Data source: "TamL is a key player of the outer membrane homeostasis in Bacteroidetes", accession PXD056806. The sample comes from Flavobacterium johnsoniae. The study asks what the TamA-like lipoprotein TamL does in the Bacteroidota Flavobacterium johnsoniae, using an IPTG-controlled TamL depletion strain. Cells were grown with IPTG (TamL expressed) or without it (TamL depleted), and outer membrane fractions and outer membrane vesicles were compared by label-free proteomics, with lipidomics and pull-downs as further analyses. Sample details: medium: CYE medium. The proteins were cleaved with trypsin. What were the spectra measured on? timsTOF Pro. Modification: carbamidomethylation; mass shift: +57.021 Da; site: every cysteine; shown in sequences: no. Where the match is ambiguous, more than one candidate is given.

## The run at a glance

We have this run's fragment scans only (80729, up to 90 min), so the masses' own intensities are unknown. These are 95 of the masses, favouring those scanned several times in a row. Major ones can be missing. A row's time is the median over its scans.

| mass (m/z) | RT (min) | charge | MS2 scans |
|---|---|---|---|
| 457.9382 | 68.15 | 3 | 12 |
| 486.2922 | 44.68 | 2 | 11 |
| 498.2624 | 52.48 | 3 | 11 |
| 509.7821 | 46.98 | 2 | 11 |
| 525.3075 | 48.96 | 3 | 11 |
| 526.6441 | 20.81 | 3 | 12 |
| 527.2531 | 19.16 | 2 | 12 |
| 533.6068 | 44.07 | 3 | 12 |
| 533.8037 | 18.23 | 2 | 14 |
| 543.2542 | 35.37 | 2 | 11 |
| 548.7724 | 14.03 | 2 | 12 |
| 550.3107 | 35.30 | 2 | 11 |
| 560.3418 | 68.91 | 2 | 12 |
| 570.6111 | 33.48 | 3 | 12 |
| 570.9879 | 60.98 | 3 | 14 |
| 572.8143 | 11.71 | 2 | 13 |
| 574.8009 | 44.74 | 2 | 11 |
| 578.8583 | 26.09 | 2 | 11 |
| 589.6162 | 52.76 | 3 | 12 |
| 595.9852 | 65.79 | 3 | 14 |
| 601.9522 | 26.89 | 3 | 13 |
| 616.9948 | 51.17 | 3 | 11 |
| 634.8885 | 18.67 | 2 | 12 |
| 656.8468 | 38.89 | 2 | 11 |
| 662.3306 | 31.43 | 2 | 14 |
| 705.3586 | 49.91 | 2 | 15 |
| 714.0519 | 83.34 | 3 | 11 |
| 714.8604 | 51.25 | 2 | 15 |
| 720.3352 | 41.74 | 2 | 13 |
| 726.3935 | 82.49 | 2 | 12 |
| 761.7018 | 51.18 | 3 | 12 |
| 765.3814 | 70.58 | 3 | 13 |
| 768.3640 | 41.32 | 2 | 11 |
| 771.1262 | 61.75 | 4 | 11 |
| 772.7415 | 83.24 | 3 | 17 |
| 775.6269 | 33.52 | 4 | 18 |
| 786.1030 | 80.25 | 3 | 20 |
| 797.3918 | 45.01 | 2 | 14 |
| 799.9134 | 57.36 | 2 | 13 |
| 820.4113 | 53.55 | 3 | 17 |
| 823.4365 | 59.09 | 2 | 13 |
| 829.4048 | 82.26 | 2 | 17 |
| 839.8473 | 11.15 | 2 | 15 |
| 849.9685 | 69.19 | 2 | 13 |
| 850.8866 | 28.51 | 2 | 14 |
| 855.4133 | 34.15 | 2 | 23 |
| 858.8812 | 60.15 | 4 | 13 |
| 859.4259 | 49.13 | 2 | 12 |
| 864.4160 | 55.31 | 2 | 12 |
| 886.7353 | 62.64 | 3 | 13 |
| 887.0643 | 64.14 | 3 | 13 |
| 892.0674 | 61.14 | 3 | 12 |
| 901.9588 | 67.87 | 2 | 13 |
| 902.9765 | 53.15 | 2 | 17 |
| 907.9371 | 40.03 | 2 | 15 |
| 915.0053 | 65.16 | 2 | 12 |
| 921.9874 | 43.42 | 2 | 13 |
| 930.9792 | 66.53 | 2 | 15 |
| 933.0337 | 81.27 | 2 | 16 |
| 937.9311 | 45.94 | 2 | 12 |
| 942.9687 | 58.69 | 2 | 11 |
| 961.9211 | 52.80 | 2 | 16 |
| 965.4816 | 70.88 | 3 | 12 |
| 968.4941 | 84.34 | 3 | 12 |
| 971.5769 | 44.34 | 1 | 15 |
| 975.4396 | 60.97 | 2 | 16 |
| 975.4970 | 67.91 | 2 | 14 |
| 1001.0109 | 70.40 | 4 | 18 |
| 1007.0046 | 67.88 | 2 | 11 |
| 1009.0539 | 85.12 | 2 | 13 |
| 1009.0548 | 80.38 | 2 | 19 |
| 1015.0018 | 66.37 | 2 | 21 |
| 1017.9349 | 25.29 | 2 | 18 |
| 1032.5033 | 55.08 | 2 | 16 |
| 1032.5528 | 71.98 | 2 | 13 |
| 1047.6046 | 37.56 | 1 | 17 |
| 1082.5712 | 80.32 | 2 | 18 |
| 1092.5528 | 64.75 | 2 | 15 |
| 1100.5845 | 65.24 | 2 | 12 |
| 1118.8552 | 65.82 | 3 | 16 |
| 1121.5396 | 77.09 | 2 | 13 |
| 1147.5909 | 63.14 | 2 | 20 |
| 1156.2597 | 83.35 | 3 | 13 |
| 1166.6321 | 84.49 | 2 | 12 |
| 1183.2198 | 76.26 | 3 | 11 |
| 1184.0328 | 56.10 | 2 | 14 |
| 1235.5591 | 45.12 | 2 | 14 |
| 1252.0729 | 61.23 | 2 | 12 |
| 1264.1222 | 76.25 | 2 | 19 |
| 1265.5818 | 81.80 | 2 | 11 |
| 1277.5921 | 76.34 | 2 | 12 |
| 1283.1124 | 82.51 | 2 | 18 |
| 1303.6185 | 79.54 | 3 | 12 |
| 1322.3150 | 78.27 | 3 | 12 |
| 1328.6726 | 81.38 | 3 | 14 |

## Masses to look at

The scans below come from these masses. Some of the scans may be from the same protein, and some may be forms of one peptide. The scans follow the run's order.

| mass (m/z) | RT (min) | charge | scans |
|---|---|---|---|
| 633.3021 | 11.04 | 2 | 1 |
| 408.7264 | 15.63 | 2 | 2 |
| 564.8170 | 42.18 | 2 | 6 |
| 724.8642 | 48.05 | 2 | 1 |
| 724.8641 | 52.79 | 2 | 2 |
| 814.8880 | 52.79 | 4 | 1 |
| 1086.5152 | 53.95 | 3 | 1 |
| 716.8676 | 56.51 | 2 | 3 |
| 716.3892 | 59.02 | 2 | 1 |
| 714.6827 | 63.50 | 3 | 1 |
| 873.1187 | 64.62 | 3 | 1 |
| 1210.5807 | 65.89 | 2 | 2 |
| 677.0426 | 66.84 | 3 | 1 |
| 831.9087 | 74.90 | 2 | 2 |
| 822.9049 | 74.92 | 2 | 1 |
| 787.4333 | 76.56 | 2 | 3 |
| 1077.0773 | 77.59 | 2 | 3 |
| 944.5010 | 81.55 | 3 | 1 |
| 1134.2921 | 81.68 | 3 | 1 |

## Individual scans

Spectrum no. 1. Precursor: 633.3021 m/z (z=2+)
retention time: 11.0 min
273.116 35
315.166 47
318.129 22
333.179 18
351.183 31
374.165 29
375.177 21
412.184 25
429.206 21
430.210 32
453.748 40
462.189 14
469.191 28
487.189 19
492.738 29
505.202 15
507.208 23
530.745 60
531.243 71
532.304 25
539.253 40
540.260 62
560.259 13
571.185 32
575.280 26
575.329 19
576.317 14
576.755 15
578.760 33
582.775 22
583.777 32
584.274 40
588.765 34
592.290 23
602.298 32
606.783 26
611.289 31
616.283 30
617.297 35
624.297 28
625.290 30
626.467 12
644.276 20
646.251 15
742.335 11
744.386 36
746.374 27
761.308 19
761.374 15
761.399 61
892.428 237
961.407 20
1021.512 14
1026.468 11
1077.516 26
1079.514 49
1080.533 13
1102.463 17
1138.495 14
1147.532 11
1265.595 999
Sequence: TSGQMWNKEGK
Probability correct: 0.99
Peak labels: 333.179 = y3 | 761.399 = y6 | 892.428 = y7 | 1077.516 = y9 | 539.253 = y9++ | 582.775 = y10++ | 374.165 = b4 | 505.202 = b5 | 315.166 = y3-H2O | 530.745 = y9-NH3++ | 1147.532 = y10-NH3 | 487.189 = b5-H2O | 1102.463 = b10-NH3 | 624.297 = precursor-H2O++ | 1265.595 = precursor | 273.116 = int. SGQ | 429.206 = int. NKEG | 560.259 = int. MWNK | 531.243 = y9-NH3++ 13C

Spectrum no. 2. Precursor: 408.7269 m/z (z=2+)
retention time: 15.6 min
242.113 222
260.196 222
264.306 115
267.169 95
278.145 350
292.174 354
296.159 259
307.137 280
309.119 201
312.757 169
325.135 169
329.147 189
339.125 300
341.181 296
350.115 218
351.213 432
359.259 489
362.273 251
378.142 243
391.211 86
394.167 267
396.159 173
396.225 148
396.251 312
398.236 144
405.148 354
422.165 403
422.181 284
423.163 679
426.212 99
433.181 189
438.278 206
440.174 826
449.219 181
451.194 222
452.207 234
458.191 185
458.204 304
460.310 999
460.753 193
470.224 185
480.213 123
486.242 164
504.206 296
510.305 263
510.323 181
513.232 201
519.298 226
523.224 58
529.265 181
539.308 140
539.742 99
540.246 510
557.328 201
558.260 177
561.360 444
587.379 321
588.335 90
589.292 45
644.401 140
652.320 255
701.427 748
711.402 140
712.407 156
Sequence: DGT(-18.01)TTVLK
Probability correct: 0.85
Runners-up: something unlisted [0.15]
Peak labels: 260.196 = y2 | 359.259 = y3 | 460.310 = y4 | 561.360 = y5 | 644.401 = y6 | 701.427 = y7 | 351.213 = y7++ | 458.191 = b5 | 339.125 = b4-H2O | 440.174 = b5-H2O | 652.320 = b7-H2O | 242.113 = int. GT(-18.01)T

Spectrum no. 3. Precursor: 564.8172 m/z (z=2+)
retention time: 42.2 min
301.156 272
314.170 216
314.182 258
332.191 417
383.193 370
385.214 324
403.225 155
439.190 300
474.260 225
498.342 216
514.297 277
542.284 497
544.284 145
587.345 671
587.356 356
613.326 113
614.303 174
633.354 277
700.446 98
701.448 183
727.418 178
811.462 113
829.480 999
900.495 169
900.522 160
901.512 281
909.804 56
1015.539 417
Sequence: IDAELIAAQGK
Probability correct: 0.99
Peak labels: 332.191 = y3 | 403.225 = y4 | 474.260 = y5 | 587.356 = y6 | 700.446 = y7 | 829.480 = y8 | 900.522 = y9 | 1015.539 = y10 | 542.284 = b5 | 314.182 = y3-H2O | 811.462 = y8-H2O | 314.170 = int. AEL

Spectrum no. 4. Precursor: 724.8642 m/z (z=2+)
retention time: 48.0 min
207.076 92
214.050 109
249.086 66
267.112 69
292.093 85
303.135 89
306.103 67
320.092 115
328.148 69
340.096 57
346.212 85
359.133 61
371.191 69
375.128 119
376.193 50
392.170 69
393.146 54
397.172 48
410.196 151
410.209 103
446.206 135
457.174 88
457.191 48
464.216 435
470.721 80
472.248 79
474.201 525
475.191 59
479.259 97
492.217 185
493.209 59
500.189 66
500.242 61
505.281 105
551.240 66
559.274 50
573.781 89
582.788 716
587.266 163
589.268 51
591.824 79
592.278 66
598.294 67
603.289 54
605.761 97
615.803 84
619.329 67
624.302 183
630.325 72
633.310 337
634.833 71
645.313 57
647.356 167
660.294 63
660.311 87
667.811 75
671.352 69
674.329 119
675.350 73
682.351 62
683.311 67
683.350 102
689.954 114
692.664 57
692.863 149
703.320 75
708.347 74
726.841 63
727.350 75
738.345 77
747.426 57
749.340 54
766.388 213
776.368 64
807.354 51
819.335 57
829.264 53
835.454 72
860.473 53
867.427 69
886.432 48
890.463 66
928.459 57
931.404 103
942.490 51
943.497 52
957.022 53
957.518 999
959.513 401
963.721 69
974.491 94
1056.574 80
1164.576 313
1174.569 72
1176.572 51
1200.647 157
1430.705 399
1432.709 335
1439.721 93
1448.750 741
Sequence: TM(+15.99)GSVPNVGLMAQK
Probability correct: 0.99
Peak labels: 346.212 = y3 | 647.356 = y6 | 860.473 = y8 | 957.518 = y9 | 479.259 = y9++ | 1056.574 = y10 | 1200.647 = y12 | 674.329 = y13++ | 249.086 = b2 | 393.146 = b4 | 492.217 = b5 | 589.268 = b6 | 703.320 = b7 | 1174.569 = b12 | 630.325 = y6-NH3 | 591.824 = y12-H2O++ | 375.128 = b4-H2O | 474.201 = b5-H2O | 464.216 = a5

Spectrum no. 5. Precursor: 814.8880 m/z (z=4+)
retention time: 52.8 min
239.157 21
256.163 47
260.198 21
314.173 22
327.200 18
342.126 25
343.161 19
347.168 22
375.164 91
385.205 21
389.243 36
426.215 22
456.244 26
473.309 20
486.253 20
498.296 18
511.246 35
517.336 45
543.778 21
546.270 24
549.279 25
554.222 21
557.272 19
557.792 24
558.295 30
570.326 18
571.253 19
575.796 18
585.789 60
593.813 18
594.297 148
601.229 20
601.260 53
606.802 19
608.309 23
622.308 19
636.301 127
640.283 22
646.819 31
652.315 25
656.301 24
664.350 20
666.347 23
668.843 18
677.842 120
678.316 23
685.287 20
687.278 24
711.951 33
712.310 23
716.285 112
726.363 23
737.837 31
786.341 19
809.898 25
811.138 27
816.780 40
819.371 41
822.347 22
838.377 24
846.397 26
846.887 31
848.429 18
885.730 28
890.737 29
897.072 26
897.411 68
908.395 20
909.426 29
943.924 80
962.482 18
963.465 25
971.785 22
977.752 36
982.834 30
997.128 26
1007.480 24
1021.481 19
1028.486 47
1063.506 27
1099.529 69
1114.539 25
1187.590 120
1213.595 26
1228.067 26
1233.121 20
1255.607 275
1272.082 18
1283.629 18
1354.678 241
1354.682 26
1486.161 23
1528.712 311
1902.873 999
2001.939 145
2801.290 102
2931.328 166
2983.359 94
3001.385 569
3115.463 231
Sequence: AAIAELQSHGYNVPNYPEDPQNDSEKEIK
Probability correct: 0.99
Peak labels: 260.198 = y2 | 389.243 = y3 | 517.336 = y4 | 848.429 = y7 | 962.482 = y8 | 1187.590 = y10 | 594.297 = y10++ | 1528.712 = y13 | 846.397 = y14++ | 1902.873 = y16 | 2001.939 = y17 | 2801.290 = y24 | 3001.385 = y26 | 256.163 = b3 | 327.200 = b4 | 456.244 = b5 | 1255.607 = b12 | 1354.678 = b13 | 677.842 = b13++ | 726.363 = b14++ | 585.789 = y10-NH3++ | 1228.067 = y21-H2O++ | 1272.082 = y22-NH3++ | 2983.359 = y26-H2O | 668.843 = b13-H2O++ | 314.173 = int. IAE | 375.164 = int. PNY | 601.260 = int. PNYPE | 716.285 = int. PNYPED

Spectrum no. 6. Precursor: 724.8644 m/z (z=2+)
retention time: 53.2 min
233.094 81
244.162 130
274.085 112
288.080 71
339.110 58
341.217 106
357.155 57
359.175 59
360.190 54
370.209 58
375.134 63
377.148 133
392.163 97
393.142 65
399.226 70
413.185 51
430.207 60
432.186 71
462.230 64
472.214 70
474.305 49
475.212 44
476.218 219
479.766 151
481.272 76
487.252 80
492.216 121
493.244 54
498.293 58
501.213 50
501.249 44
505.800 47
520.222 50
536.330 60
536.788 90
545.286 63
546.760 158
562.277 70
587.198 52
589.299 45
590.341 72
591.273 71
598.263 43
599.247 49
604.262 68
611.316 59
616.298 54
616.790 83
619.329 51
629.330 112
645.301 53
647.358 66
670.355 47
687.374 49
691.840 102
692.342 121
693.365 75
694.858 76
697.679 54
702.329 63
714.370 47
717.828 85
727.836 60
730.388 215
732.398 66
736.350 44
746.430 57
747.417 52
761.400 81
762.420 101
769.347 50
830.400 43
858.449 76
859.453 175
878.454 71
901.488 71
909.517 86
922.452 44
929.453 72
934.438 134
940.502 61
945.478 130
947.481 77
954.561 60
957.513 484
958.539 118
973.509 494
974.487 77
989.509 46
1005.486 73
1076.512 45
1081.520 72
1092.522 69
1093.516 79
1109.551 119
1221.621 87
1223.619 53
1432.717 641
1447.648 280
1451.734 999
Sequence: TMGSVPNVGLM(+15.99)AQK
Probability correct: 0.90
Peak labels: 493.244 = y4 | 762.420 = y7 | 973.509 = y9 | 487.252 = y9++ | 536.788 = y10++ | 233.094 = b2 | 377.148 = b4 | 476.218 = b5 | 589.299 = y5-NH3 | 909.517 = y9-CH4SO | 769.347 = b8-NH3

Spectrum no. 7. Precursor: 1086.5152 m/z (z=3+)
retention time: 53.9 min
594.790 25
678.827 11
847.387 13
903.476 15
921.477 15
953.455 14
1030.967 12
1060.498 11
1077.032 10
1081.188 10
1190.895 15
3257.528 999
Sequence: AAIAELQSHGYNVPNYPEDPQN(+0.98)DSEKEIK
Probability correct: 0.30
Runners-up: AAIAELQSHGYNVPNYPEDPQ(+0.98)NDSEKEIK [0.20]; something unlisted [0.50]
The peaks do not settle the modification site.
Peak labels, taking the likeliest candidate: 594.790 = y10++ | 921.477 = b9 | 903.476 = b9-H2O | 3257.528 = precursor

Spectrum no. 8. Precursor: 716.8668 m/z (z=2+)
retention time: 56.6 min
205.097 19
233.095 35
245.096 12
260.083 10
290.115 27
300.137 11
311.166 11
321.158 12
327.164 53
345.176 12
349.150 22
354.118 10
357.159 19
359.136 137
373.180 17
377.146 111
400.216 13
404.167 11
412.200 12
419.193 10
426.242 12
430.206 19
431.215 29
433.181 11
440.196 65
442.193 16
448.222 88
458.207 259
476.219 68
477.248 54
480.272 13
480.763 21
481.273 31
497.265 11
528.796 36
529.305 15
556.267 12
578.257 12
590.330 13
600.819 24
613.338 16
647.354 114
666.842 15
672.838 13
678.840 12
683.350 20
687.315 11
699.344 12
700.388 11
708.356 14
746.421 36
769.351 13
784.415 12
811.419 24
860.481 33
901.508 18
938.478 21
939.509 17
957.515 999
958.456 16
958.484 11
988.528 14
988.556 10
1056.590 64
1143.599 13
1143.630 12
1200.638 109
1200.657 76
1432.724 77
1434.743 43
Compared with scan 4, the neutral mass is about 15.99 Da lighter. Recurring here: that scan's y6, y8, y9, y10 and y12. Shifted by that mass: scan 4's b2 to 233.095, b4 to 377.146, b5 to 476.219, b7 to 687.315.
Sequence: TMGSVPNVGLMAQK
Probability correct: 0.99
Peak labels: 477.248 = y4 | 590.330 = y5 | 647.354 = y6 | 746.421 = y7 | 860.481 = y8 | 957.515 = y9 | 1056.590 = y10 | 528.796 = y10++ | 1143.630 = y11 | 1200.638 = y12 | 600.819 = y12++ | 233.095 = b2 | 290.115 = b3 | 377.146 = b4 | 476.219 = b5 | 687.315 = b7 | 359.136 = b4-H2O | 458.207 = b5-H2O | 769.351 = b8-NH3 | 938.478 = b10-H2O | 205.097 = a2 | 448.222 = a5 | 708.356 = precursor-NH3++ | 1432.724 = precursor | 481.273 = int. PNVGL

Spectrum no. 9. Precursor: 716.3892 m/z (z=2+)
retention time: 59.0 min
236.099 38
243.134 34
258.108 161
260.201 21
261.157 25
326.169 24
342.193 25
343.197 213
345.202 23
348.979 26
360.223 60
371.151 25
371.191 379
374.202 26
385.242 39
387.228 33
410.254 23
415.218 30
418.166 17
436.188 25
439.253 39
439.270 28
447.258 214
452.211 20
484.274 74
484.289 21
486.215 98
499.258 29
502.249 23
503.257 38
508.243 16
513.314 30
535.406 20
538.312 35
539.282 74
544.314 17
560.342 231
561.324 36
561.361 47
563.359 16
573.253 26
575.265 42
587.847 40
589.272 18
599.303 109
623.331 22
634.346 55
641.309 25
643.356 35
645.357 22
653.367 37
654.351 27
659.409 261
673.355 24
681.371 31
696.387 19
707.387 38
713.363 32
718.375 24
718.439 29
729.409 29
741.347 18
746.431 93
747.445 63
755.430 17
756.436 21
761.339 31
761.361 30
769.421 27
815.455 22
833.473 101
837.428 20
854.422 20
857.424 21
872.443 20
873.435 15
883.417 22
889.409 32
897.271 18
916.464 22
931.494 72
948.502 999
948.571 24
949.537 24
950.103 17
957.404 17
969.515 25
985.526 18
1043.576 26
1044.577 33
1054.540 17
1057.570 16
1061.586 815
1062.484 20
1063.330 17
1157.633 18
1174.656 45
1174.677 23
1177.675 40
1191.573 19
Sequence: AGEIIDSSVLSVNK
Probability correct: 0.99
Peak labels: 261.157 = y2 | 360.223 = y3 | 447.258 = y4 | 560.342 = y5 | 659.409 = y6 | 746.431 = y7 | 833.473 = y8 | 948.502 = y9 | 1061.586 = y10 | 1174.677 = y11 | 587.847 = y11++ | 258.108 = b3 | 371.191 = b4 | 484.274 = b5 | 599.303 = b6 | 872.443 = b9 | 985.526 = b10 | 343.197 = y3-NH3 | 729.409 = y7-NH3 | 815.455 = y8-H2O | 1043.576 = y10-H2O | 1044.577 = y10-NH3 | 1157.633 = y11-NH3 | 643.356 = y12-H2O++ | 854.422 = b9-H2O | 1054.540 = b11-H2O | 707.387 = precursor-H2O++ | 243.134 = int. EI | 387.228 = int. SSVL

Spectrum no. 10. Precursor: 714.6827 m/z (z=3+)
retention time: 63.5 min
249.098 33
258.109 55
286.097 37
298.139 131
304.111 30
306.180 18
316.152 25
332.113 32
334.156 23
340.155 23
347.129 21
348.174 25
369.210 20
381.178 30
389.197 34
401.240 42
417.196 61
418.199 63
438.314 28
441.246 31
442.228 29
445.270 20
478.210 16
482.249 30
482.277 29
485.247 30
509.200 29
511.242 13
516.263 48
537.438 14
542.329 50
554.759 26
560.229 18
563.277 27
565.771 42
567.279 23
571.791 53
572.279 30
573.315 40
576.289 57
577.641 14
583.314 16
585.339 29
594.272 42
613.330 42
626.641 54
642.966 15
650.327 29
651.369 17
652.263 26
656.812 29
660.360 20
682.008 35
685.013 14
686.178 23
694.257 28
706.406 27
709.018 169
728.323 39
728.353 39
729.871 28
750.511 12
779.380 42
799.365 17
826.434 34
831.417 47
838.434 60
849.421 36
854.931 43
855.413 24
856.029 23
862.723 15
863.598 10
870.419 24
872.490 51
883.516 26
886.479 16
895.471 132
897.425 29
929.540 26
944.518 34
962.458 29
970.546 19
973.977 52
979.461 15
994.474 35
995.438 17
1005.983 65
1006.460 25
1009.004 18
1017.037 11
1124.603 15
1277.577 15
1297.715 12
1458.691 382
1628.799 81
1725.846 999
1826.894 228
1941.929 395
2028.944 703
Sequence: LSDTPAVFWLDENRAHDR
Probability correct: 0.99
Peak labels: 897.425 = y7 | 563.277 = y9++ | 1458.691 = y11 | 779.380 = y12++ | 1628.799 = y13 | 1725.846 = y14 | 1826.894 = y15 | 1941.929 = y16 | 2028.944 = y17 | 316.152 = b3 | 417.196 = b4 | 831.417 = b8 | 995.438 = y8-NH3 | 554.759 = y9-NH3++ | 962.458 = y16-H2O++ | 1005.983 = y17-H2O++ | 1006.460 = y17-NH3++ | 298.139 = b3-H2O | 567.279 = b6-H2O | 849.421 = b15-H2O++ | 709.018 = precursor-NH3+++ | 304.111 = int. SDT | 334.156 = int. FW | 369.210 = int. TPAV

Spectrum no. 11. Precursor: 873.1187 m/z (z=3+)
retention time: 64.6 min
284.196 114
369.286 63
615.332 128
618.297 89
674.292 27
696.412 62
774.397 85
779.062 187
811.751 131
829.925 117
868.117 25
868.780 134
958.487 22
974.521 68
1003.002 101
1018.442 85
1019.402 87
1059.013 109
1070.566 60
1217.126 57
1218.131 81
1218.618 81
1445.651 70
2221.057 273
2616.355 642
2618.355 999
Sequence: AIVLSETLDQAN(+0.98)DKFLANDKSPAR
Probability correct: 0.30
Runners-up: AIVLSETLDQANDKFLAN(+0.98)DKSPAR [0.25]; something unlisted [0.45]
The peaks do not settle the modification site.
Peak labels, taking the likeliest candidate: 774.397 = y14++ | 1003.002 = y18++ | 2221.057 = y20 | 1217.126 = y22++ | 811.751 = y22+++ | 284.196 = b3 | 1070.566 = b10 | 615.332 = y11-NH3++ | 829.925 = y15-NH3++ | 1059.013 = y19-NH3++

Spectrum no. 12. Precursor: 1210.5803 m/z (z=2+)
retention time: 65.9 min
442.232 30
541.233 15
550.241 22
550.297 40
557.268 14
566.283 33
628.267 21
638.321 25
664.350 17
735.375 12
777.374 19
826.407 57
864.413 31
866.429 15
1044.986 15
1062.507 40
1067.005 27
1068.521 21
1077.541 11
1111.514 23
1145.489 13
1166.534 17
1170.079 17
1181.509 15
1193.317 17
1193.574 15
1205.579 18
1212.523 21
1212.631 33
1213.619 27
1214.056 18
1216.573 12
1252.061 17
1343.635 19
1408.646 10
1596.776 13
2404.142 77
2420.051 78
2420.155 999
Sequence: VVDQNGNVLM(+15.99)EQNVEANDIFR
Probability correct: 0.90
Peak labels: 550.297 = y4 | 664.350 = y5 | 735.375 = y6 | 864.413 = y7 | 1077.541 = y9 | 1205.579 = y10 | 1111.514 = y19++ | 442.232 = b4 | 826.407 = b8 | 1343.635 = b12 | 1044.986 = y18-H2O++ | 1068.521 = b10-H2O | 2420.155 = precursor

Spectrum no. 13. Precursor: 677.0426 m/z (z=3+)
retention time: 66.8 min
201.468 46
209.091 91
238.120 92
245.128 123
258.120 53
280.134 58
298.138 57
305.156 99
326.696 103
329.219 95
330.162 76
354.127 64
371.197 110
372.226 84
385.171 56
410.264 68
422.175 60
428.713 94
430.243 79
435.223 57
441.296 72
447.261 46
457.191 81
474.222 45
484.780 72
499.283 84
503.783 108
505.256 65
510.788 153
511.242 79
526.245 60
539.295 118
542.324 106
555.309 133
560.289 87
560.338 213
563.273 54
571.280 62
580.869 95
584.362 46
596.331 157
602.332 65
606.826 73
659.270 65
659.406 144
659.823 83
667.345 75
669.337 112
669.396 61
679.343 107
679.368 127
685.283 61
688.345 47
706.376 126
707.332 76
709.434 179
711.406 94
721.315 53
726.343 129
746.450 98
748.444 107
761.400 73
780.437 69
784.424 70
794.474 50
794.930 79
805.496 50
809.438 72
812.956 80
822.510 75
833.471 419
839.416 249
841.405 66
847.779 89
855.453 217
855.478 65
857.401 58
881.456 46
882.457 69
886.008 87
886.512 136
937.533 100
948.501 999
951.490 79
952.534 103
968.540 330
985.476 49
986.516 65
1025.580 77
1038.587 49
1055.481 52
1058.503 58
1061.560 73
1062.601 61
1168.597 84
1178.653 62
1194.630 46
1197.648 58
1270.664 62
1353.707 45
Relative to scan 9, the neutral mass is about 597.34 Da heavier. The peaks in common include scan 9's y4, y5, y6, y8 and y9. Moved by the same mass: that scan's b3 to 855.453 (b9 here), b4 to 968.540 (b10 here).
Sequence: ASTPLKAGEIIDSSVLSVNK
Probability correct: 0.99
Peak labels: 447.261 = y4 | 560.338 = y5 | 659.406 = y6 | 746.450 = y7 | 833.471 = y8 | 948.501 = y9 | 780.437 = y15++ | 669.396 = b7 | 855.453 = b9 | 968.540 = b10 | 484.780 = b10++ | 542.324 = y5-H2O | 1178.653 = b12-H2O | 1353.707 = b14-NH3

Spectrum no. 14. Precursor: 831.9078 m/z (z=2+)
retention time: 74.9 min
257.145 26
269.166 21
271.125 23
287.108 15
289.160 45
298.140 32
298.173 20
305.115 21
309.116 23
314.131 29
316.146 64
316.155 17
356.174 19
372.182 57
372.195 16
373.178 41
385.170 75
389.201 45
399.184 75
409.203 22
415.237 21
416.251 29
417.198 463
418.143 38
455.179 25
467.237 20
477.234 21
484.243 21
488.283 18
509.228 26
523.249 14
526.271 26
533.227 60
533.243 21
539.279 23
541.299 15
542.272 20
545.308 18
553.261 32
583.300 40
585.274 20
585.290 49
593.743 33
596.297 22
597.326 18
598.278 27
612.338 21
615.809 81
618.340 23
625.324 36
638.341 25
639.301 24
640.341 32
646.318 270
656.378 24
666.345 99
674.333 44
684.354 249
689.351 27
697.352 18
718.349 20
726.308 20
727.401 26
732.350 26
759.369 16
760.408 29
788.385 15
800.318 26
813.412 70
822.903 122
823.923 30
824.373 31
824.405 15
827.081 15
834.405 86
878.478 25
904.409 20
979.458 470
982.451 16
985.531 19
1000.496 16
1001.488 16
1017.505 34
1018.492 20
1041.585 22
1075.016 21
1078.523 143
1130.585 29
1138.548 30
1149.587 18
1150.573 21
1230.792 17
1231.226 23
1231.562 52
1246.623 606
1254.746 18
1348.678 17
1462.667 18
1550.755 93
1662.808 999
Relative to scan 10, the neutral mass is about 479.23 Da lighter. The peaks in common include that scan's b3 and b4. Moved by the same mass: scan 10's y11 to 979.458 (y7 here), y13 to 1149.587 (y9 here), y14 to 1246.623 (y10 here).
Sequence: LSDTPAVFWLDENR
Probability correct: 0.99
Peak labels: 289.160 = y2 | 533.227 = y4 | 646.318 = y5 | 979.458 = y7 | 1078.523 = y8 | 1149.587 = y9 | 1246.623 = y10 | 674.333 = y11++ | 1462.667 = y12 | 316.146 = b3 | 417.198 = b4 | 585.290 = b6 | 684.354 = b7 | 1017.505 = b9 | 1130.585 = b10 | 298.140 = b3-H2O | 399.184 = b4-H2O | 666.345 = b7-H2O | 813.412 = b8-H2O | 389.201 = a4 | 822.903 = precursor-H2O++ | 1662.808 = precursor | 314.131 = int. DTP | 385.170 = int. DTPA

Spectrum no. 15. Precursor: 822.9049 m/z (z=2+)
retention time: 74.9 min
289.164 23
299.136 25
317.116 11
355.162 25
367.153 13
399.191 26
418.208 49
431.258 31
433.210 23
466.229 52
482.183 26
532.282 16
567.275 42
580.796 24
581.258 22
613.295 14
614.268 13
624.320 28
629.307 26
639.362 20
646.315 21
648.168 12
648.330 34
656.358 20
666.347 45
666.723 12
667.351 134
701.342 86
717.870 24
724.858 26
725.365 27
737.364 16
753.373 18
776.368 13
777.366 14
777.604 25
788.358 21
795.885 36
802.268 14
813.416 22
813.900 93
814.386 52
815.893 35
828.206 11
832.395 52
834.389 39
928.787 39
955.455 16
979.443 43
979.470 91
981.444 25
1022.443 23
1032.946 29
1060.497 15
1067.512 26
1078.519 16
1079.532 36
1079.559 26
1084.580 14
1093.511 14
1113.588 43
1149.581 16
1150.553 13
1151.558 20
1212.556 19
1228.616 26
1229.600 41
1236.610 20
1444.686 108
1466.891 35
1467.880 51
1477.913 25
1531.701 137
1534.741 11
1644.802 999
Against scan 14, the neutral mass is about 18.01 Da lighter. Shared peaks include scan 14's y2, y5, y7, y8 and y9. Shifted by that mass: scan 14's b4 to 399.191, b6 to 567.275, b7 to 666.347, y12 to 1444.686.
Sequence: LSDT(-18.01)PAVFWLDENR
Probability correct: 0.50
Runners-up: LSD(-18.01)TPAVFWLDENR [0.30]; LS(-18.01)DTPAVFWLDENR [0.05]
The peaks do not settle the modification site.
Peak labels, taking the likeliest candidate: 289.164 = y2 | 418.208 = y3 | 646.315 = y5 | 832.395 = y6 | 979.470 = y7 | 1078.519 = y8 | 1149.581 = y9 | 1444.686 = y12 | 1531.701 = y13 | 399.191 = b4 | 567.275 = b6 | 666.347 = b7 | 813.416 = b8 | 1228.616 = y10-H2O | 1229.600 = y10-NH3 | 648.330 = b7-H2O | 813.900 = precursor-H2O++ | 814.386 = precursor-NH3++ | 1644.802 = precursor

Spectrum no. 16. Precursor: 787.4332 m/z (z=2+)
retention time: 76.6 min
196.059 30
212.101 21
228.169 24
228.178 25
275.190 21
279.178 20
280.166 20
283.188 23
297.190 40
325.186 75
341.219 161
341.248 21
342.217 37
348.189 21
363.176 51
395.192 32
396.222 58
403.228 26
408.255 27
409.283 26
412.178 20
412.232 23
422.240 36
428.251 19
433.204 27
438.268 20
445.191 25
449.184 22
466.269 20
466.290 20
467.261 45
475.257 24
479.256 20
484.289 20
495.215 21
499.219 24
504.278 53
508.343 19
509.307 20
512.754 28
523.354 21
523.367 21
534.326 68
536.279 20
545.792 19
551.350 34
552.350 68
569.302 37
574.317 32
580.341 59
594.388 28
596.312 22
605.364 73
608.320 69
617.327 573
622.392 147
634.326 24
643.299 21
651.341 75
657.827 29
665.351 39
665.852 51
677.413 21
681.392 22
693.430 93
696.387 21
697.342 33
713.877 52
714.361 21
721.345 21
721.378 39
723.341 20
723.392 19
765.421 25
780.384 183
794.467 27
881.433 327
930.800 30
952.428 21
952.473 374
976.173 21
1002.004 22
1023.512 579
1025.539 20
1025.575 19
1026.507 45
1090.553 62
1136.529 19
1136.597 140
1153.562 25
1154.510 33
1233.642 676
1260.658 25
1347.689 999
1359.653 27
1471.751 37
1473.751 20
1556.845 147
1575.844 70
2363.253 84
Sequence: ILNPIAATEFTLDR
Probability correct: 0.99
Peak labels: 403.228 = y3 | 504.278 = y4 | 651.341 = y5 | 780.384 = y6 | 881.433 = y7 | 952.473 = y8 | 1023.512 = y9 | 1136.597 = y10 | 1233.642 = y11 | 617.327 = y11++ | 1347.689 = y12 | 341.219 = b3 | 438.268 = b4 | 551.350 = b5 | 622.392 = b6 | 693.430 = b7 | 794.467 = b8 | 634.326 = y5-NH3 | 608.320 = y11-H2O++ | 665.351 = y12-H2O++ | 534.326 = b5-NH3 | 605.364 = b6-NH3 | 212.101 = int. NP | 325.186 = int. LNP | 396.222 = int. NPIA | 665.852 = y12-H2O++ 13C

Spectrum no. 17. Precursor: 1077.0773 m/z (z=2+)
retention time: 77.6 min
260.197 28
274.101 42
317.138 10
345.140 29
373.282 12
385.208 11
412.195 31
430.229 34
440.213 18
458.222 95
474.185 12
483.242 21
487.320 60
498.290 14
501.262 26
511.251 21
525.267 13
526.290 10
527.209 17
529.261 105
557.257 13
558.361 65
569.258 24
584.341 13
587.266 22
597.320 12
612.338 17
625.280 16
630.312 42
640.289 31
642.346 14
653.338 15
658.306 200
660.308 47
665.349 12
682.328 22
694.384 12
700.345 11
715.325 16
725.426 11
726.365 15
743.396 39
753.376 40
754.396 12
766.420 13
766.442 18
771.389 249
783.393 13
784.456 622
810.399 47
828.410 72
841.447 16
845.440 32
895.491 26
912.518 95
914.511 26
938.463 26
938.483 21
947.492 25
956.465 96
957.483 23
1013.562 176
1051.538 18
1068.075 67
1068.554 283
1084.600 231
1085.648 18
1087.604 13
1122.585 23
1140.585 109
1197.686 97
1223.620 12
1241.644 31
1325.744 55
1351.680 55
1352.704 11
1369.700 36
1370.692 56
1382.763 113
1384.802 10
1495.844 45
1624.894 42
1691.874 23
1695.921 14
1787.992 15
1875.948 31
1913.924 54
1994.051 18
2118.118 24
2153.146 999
Sequence: TGDALAELGQLATQPEANIIK
Probability correct: 0.99
Peak labels: 260.197 = y2 | 373.282 = y3 | 487.320 = y4 | 558.361 = y5 | 784.456 = y7 | 912.518 = y8 | 1013.562 = y9 | 1084.600 = y10 | 1197.686 = y11 | 1325.744 = y12 | 1382.763 = y13 | 1495.844 = y14 | 1624.894 = y15 | 1695.921 = y16 | 274.101 = b3 | 345.140 = b4 | 458.222 = b5 | 529.261 = b6 | 658.306 = b7 | 771.389 = b8 | 828.410 = b9 | 956.465 = b10 | 1140.585 = b12 | 1241.644 = b13 | 1369.700 = b14 | 766.442 = y7-H2O | 895.491 = y8-NH3 | 440.213 = b5-H2O | 511.251 = b6-H2O | 640.289 = b7-H2O | 753.376 = b8-H2O | 810.399 = b9-H2O | 938.463 = b10-H2O | 1051.538 = b11-H2O | 1122.585 = b12-H2O | 1223.620 = b13-H2O | 1351.680 = b14-H2O | 1875.948 = b19-H2O | 430.229 = a5 | 630.312 = a7 | 743.396 = a8 | 1068.075 = precursor-H2O++ | 1068.554 = precursor-NH3++ | 2153.146 = precursor | 385.208 = int. ALAE | 525.267 = int. PEANI | 1370.692 = b14 13C

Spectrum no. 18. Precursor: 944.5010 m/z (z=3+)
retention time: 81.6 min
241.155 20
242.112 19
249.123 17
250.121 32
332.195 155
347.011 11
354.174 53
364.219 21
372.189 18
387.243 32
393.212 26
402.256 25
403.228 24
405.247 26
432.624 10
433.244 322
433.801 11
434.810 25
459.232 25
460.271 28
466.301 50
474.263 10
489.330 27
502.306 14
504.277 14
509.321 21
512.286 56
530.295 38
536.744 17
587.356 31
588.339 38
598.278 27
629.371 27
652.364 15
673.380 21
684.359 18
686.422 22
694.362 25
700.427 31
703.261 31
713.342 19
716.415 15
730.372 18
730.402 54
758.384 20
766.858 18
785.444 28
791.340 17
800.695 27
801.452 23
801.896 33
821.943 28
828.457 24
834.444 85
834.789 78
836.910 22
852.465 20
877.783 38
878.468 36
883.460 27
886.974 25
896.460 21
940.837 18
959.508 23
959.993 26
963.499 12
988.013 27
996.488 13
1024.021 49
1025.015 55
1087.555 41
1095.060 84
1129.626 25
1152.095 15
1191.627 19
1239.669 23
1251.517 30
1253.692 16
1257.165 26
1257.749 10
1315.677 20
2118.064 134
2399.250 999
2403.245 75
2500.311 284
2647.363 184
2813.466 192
Against scan 3, this peptide measures about 1702.86 Da heavier. Recurring here: scan 3's y4, y5 and y6.
Sequence: AIFTPIAAEFEANEAKIDAELIAAQGK
Probability correct: 0.99
Peak labels: 403.228 = y4 | 474.263 = y5 | 587.356 = y6 | 700.427 = y7 | 959.508 = y18++ | 1024.021 = y19++ | 2118.064 = y20 | 1095.060 = y21++ | 2399.250 = y23 | 2647.363 = y25 | 332.195 = b3 | 433.244 = b4 | 530.295 = b5 | 785.444 = b8 | 2500.311 = b24 | 1191.627 = y23-NH3++ | 1315.677 = y25-NH3++ | 512.286 = b5-H2O | 405.247 = a4 | 502.306 = a5 | 249.123 = int. FT

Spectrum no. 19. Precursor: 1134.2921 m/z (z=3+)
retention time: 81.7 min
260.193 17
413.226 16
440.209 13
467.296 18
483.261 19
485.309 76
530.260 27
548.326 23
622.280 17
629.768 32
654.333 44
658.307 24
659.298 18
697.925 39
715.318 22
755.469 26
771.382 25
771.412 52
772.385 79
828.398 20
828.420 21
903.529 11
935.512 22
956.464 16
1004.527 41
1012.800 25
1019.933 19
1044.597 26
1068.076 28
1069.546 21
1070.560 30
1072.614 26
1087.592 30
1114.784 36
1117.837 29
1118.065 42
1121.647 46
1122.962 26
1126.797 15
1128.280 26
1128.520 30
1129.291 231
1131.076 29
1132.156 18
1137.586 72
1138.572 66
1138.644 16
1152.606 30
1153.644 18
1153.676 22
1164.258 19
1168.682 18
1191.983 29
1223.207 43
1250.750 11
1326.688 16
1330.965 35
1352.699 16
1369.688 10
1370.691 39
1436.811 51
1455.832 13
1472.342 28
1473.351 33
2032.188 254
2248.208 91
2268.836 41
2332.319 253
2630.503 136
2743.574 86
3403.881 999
Against scan 17, this peptide measures about 1247.71 Da heavier. Shared peaks include that scan's b7, b8, b9, b10, b14 and y2. Moved by the same mass: scan 17's y7 to 2032.188 (y19 here), y10 to 2332.319 (y22 here), y13 to 2630.503 (y25 here), y14 to 2743.574 (y26 here).
Sequence: TGDALAELGQLATQPEANIIKLPNISASVPQLK
Probability correct: 0.90
Peak labels: 260.193 = y2 | 485.309 = y4 | 1153.644 = y11 | 697.925 = y13++ | 903.529 = y17++ | 2032.188 = y19 | 2332.319 = y22 | 1223.207 = y23++ | 2630.503 = y25 | 2743.574 = y26 | 1436.811 = y27++ | 1472.342 = y28++ | 658.307 = b7 | 771.382 = b8 | 828.420 = b9 | 956.464 = b10 | 1069.546 = b11 | 1369.688 = b14 | 1068.076 = b21++ | 2248.208 = b22 | 467.296 = y4-H2O | 440.209 = b5-H2O | 1128.280 = precursor-H2O+++

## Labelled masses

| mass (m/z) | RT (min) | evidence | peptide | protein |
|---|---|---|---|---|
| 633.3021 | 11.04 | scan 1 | TSGQMWNKEGK | Isocitrate dehydrogenase [NADP] (A5FHV4) |
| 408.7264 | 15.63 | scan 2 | DGT(-18.01)TTVLK | Isocitrate dehydrogenase [NADP] (A5FHV4) |
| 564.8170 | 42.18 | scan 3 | IDAELIAAQGK | Isocitrate dehydrogenase [NADP] (A5FHV4) |
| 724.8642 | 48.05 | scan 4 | TM(+15.99)GSVPNVGLMAQK | Isocitrate dehydrogenase [NADP] (A5FHV4) |
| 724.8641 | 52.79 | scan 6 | TMGSVPNVGLM(+15.99)AQK | Isocitrate dehydrogenase [NADP] (A5FHV4) |
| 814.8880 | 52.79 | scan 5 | AAIAELQSHGYNVPNYPEDPQNDSEKEIK | Isocitrate dehydrogenase [NADP] (A5FHV4) |
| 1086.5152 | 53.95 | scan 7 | AAIAELQSHGYNVPNYPEDPQN(+0.98)DSEKEIK (only a guess) | Isocitrate dehydrogenase [NADP] (A5FHV4), if the peptide is right |
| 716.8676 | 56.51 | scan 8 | TMGSVPNVGLMAQK | Isocitrate dehydrogenase [NADP] (A5FHV4) |
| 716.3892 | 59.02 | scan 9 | AGEIIDSSVLSVNK | Isocitrate dehydrogenase [NADP] (A5FHV4) |
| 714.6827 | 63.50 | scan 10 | LSDTPAVFWLDENRAHDR | Isocitrate dehydrogenase [NADP] (A5FHV4) |
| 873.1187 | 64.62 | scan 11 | AIVLSETLDQAN(+0.98)DKFLANDKSPAR (only a guess) | Isocitrate dehydrogenase [NADP] (A5FHV4), if the peptide is right |
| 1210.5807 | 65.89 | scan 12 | VVDQNGNVLM(+15.99)EQNVEANDIFR | Isocitrate dehydrogenase [NADP] (A5FHV4) |
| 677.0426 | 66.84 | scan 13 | ASTPLKAGEIIDSSVLSVNK | Isocitrate dehydrogenase [NADP] (A5FHV4) |
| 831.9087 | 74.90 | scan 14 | LSDTPAVFWLDENR | Isocitrate dehydrogenase [NADP] (A5FHV4) |
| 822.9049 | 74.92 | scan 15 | LSDT(-18.01)PAVFWLDENR (site uncertain) | Isocitrate dehydrogenase [NADP] (A5FHV4) |
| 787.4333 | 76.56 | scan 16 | ILNPIAATEFTLDR | Isocitrate dehydrogenase [NADP] (A5FHV4) |
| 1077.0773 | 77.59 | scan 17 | TGDALAELGQLATQPEANIIK | Isocitrate dehydrogenase [NADP] (A5FHV4) |
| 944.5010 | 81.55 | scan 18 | AIFTPIAAEFEANEAKIDAELIAAQGK | Isocitrate dehydrogenase [NADP] (A5FHV4) |
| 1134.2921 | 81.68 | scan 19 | TGDALAELGQLATQPEANIIKLPNISASVPQLK | Isocitrate dehydrogenase [NADP] (A5FHV4) |

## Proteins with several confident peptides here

- Scans 1, 2, 3, 4, 5, 6, 8, 9, 10, 12, 13, 14, 15, 16, 17, 18 and 19: 14 peptides of Isocitrate dehydrogenase [NADP] (Fjoh_2181, A5FHV4). These scans cover residues 63-124, 205-232, 358-368, 402-415, 436-456, 478-495, 517-530 and 681-707 of its 740 residues. Scans 7 and 11 may belong here too.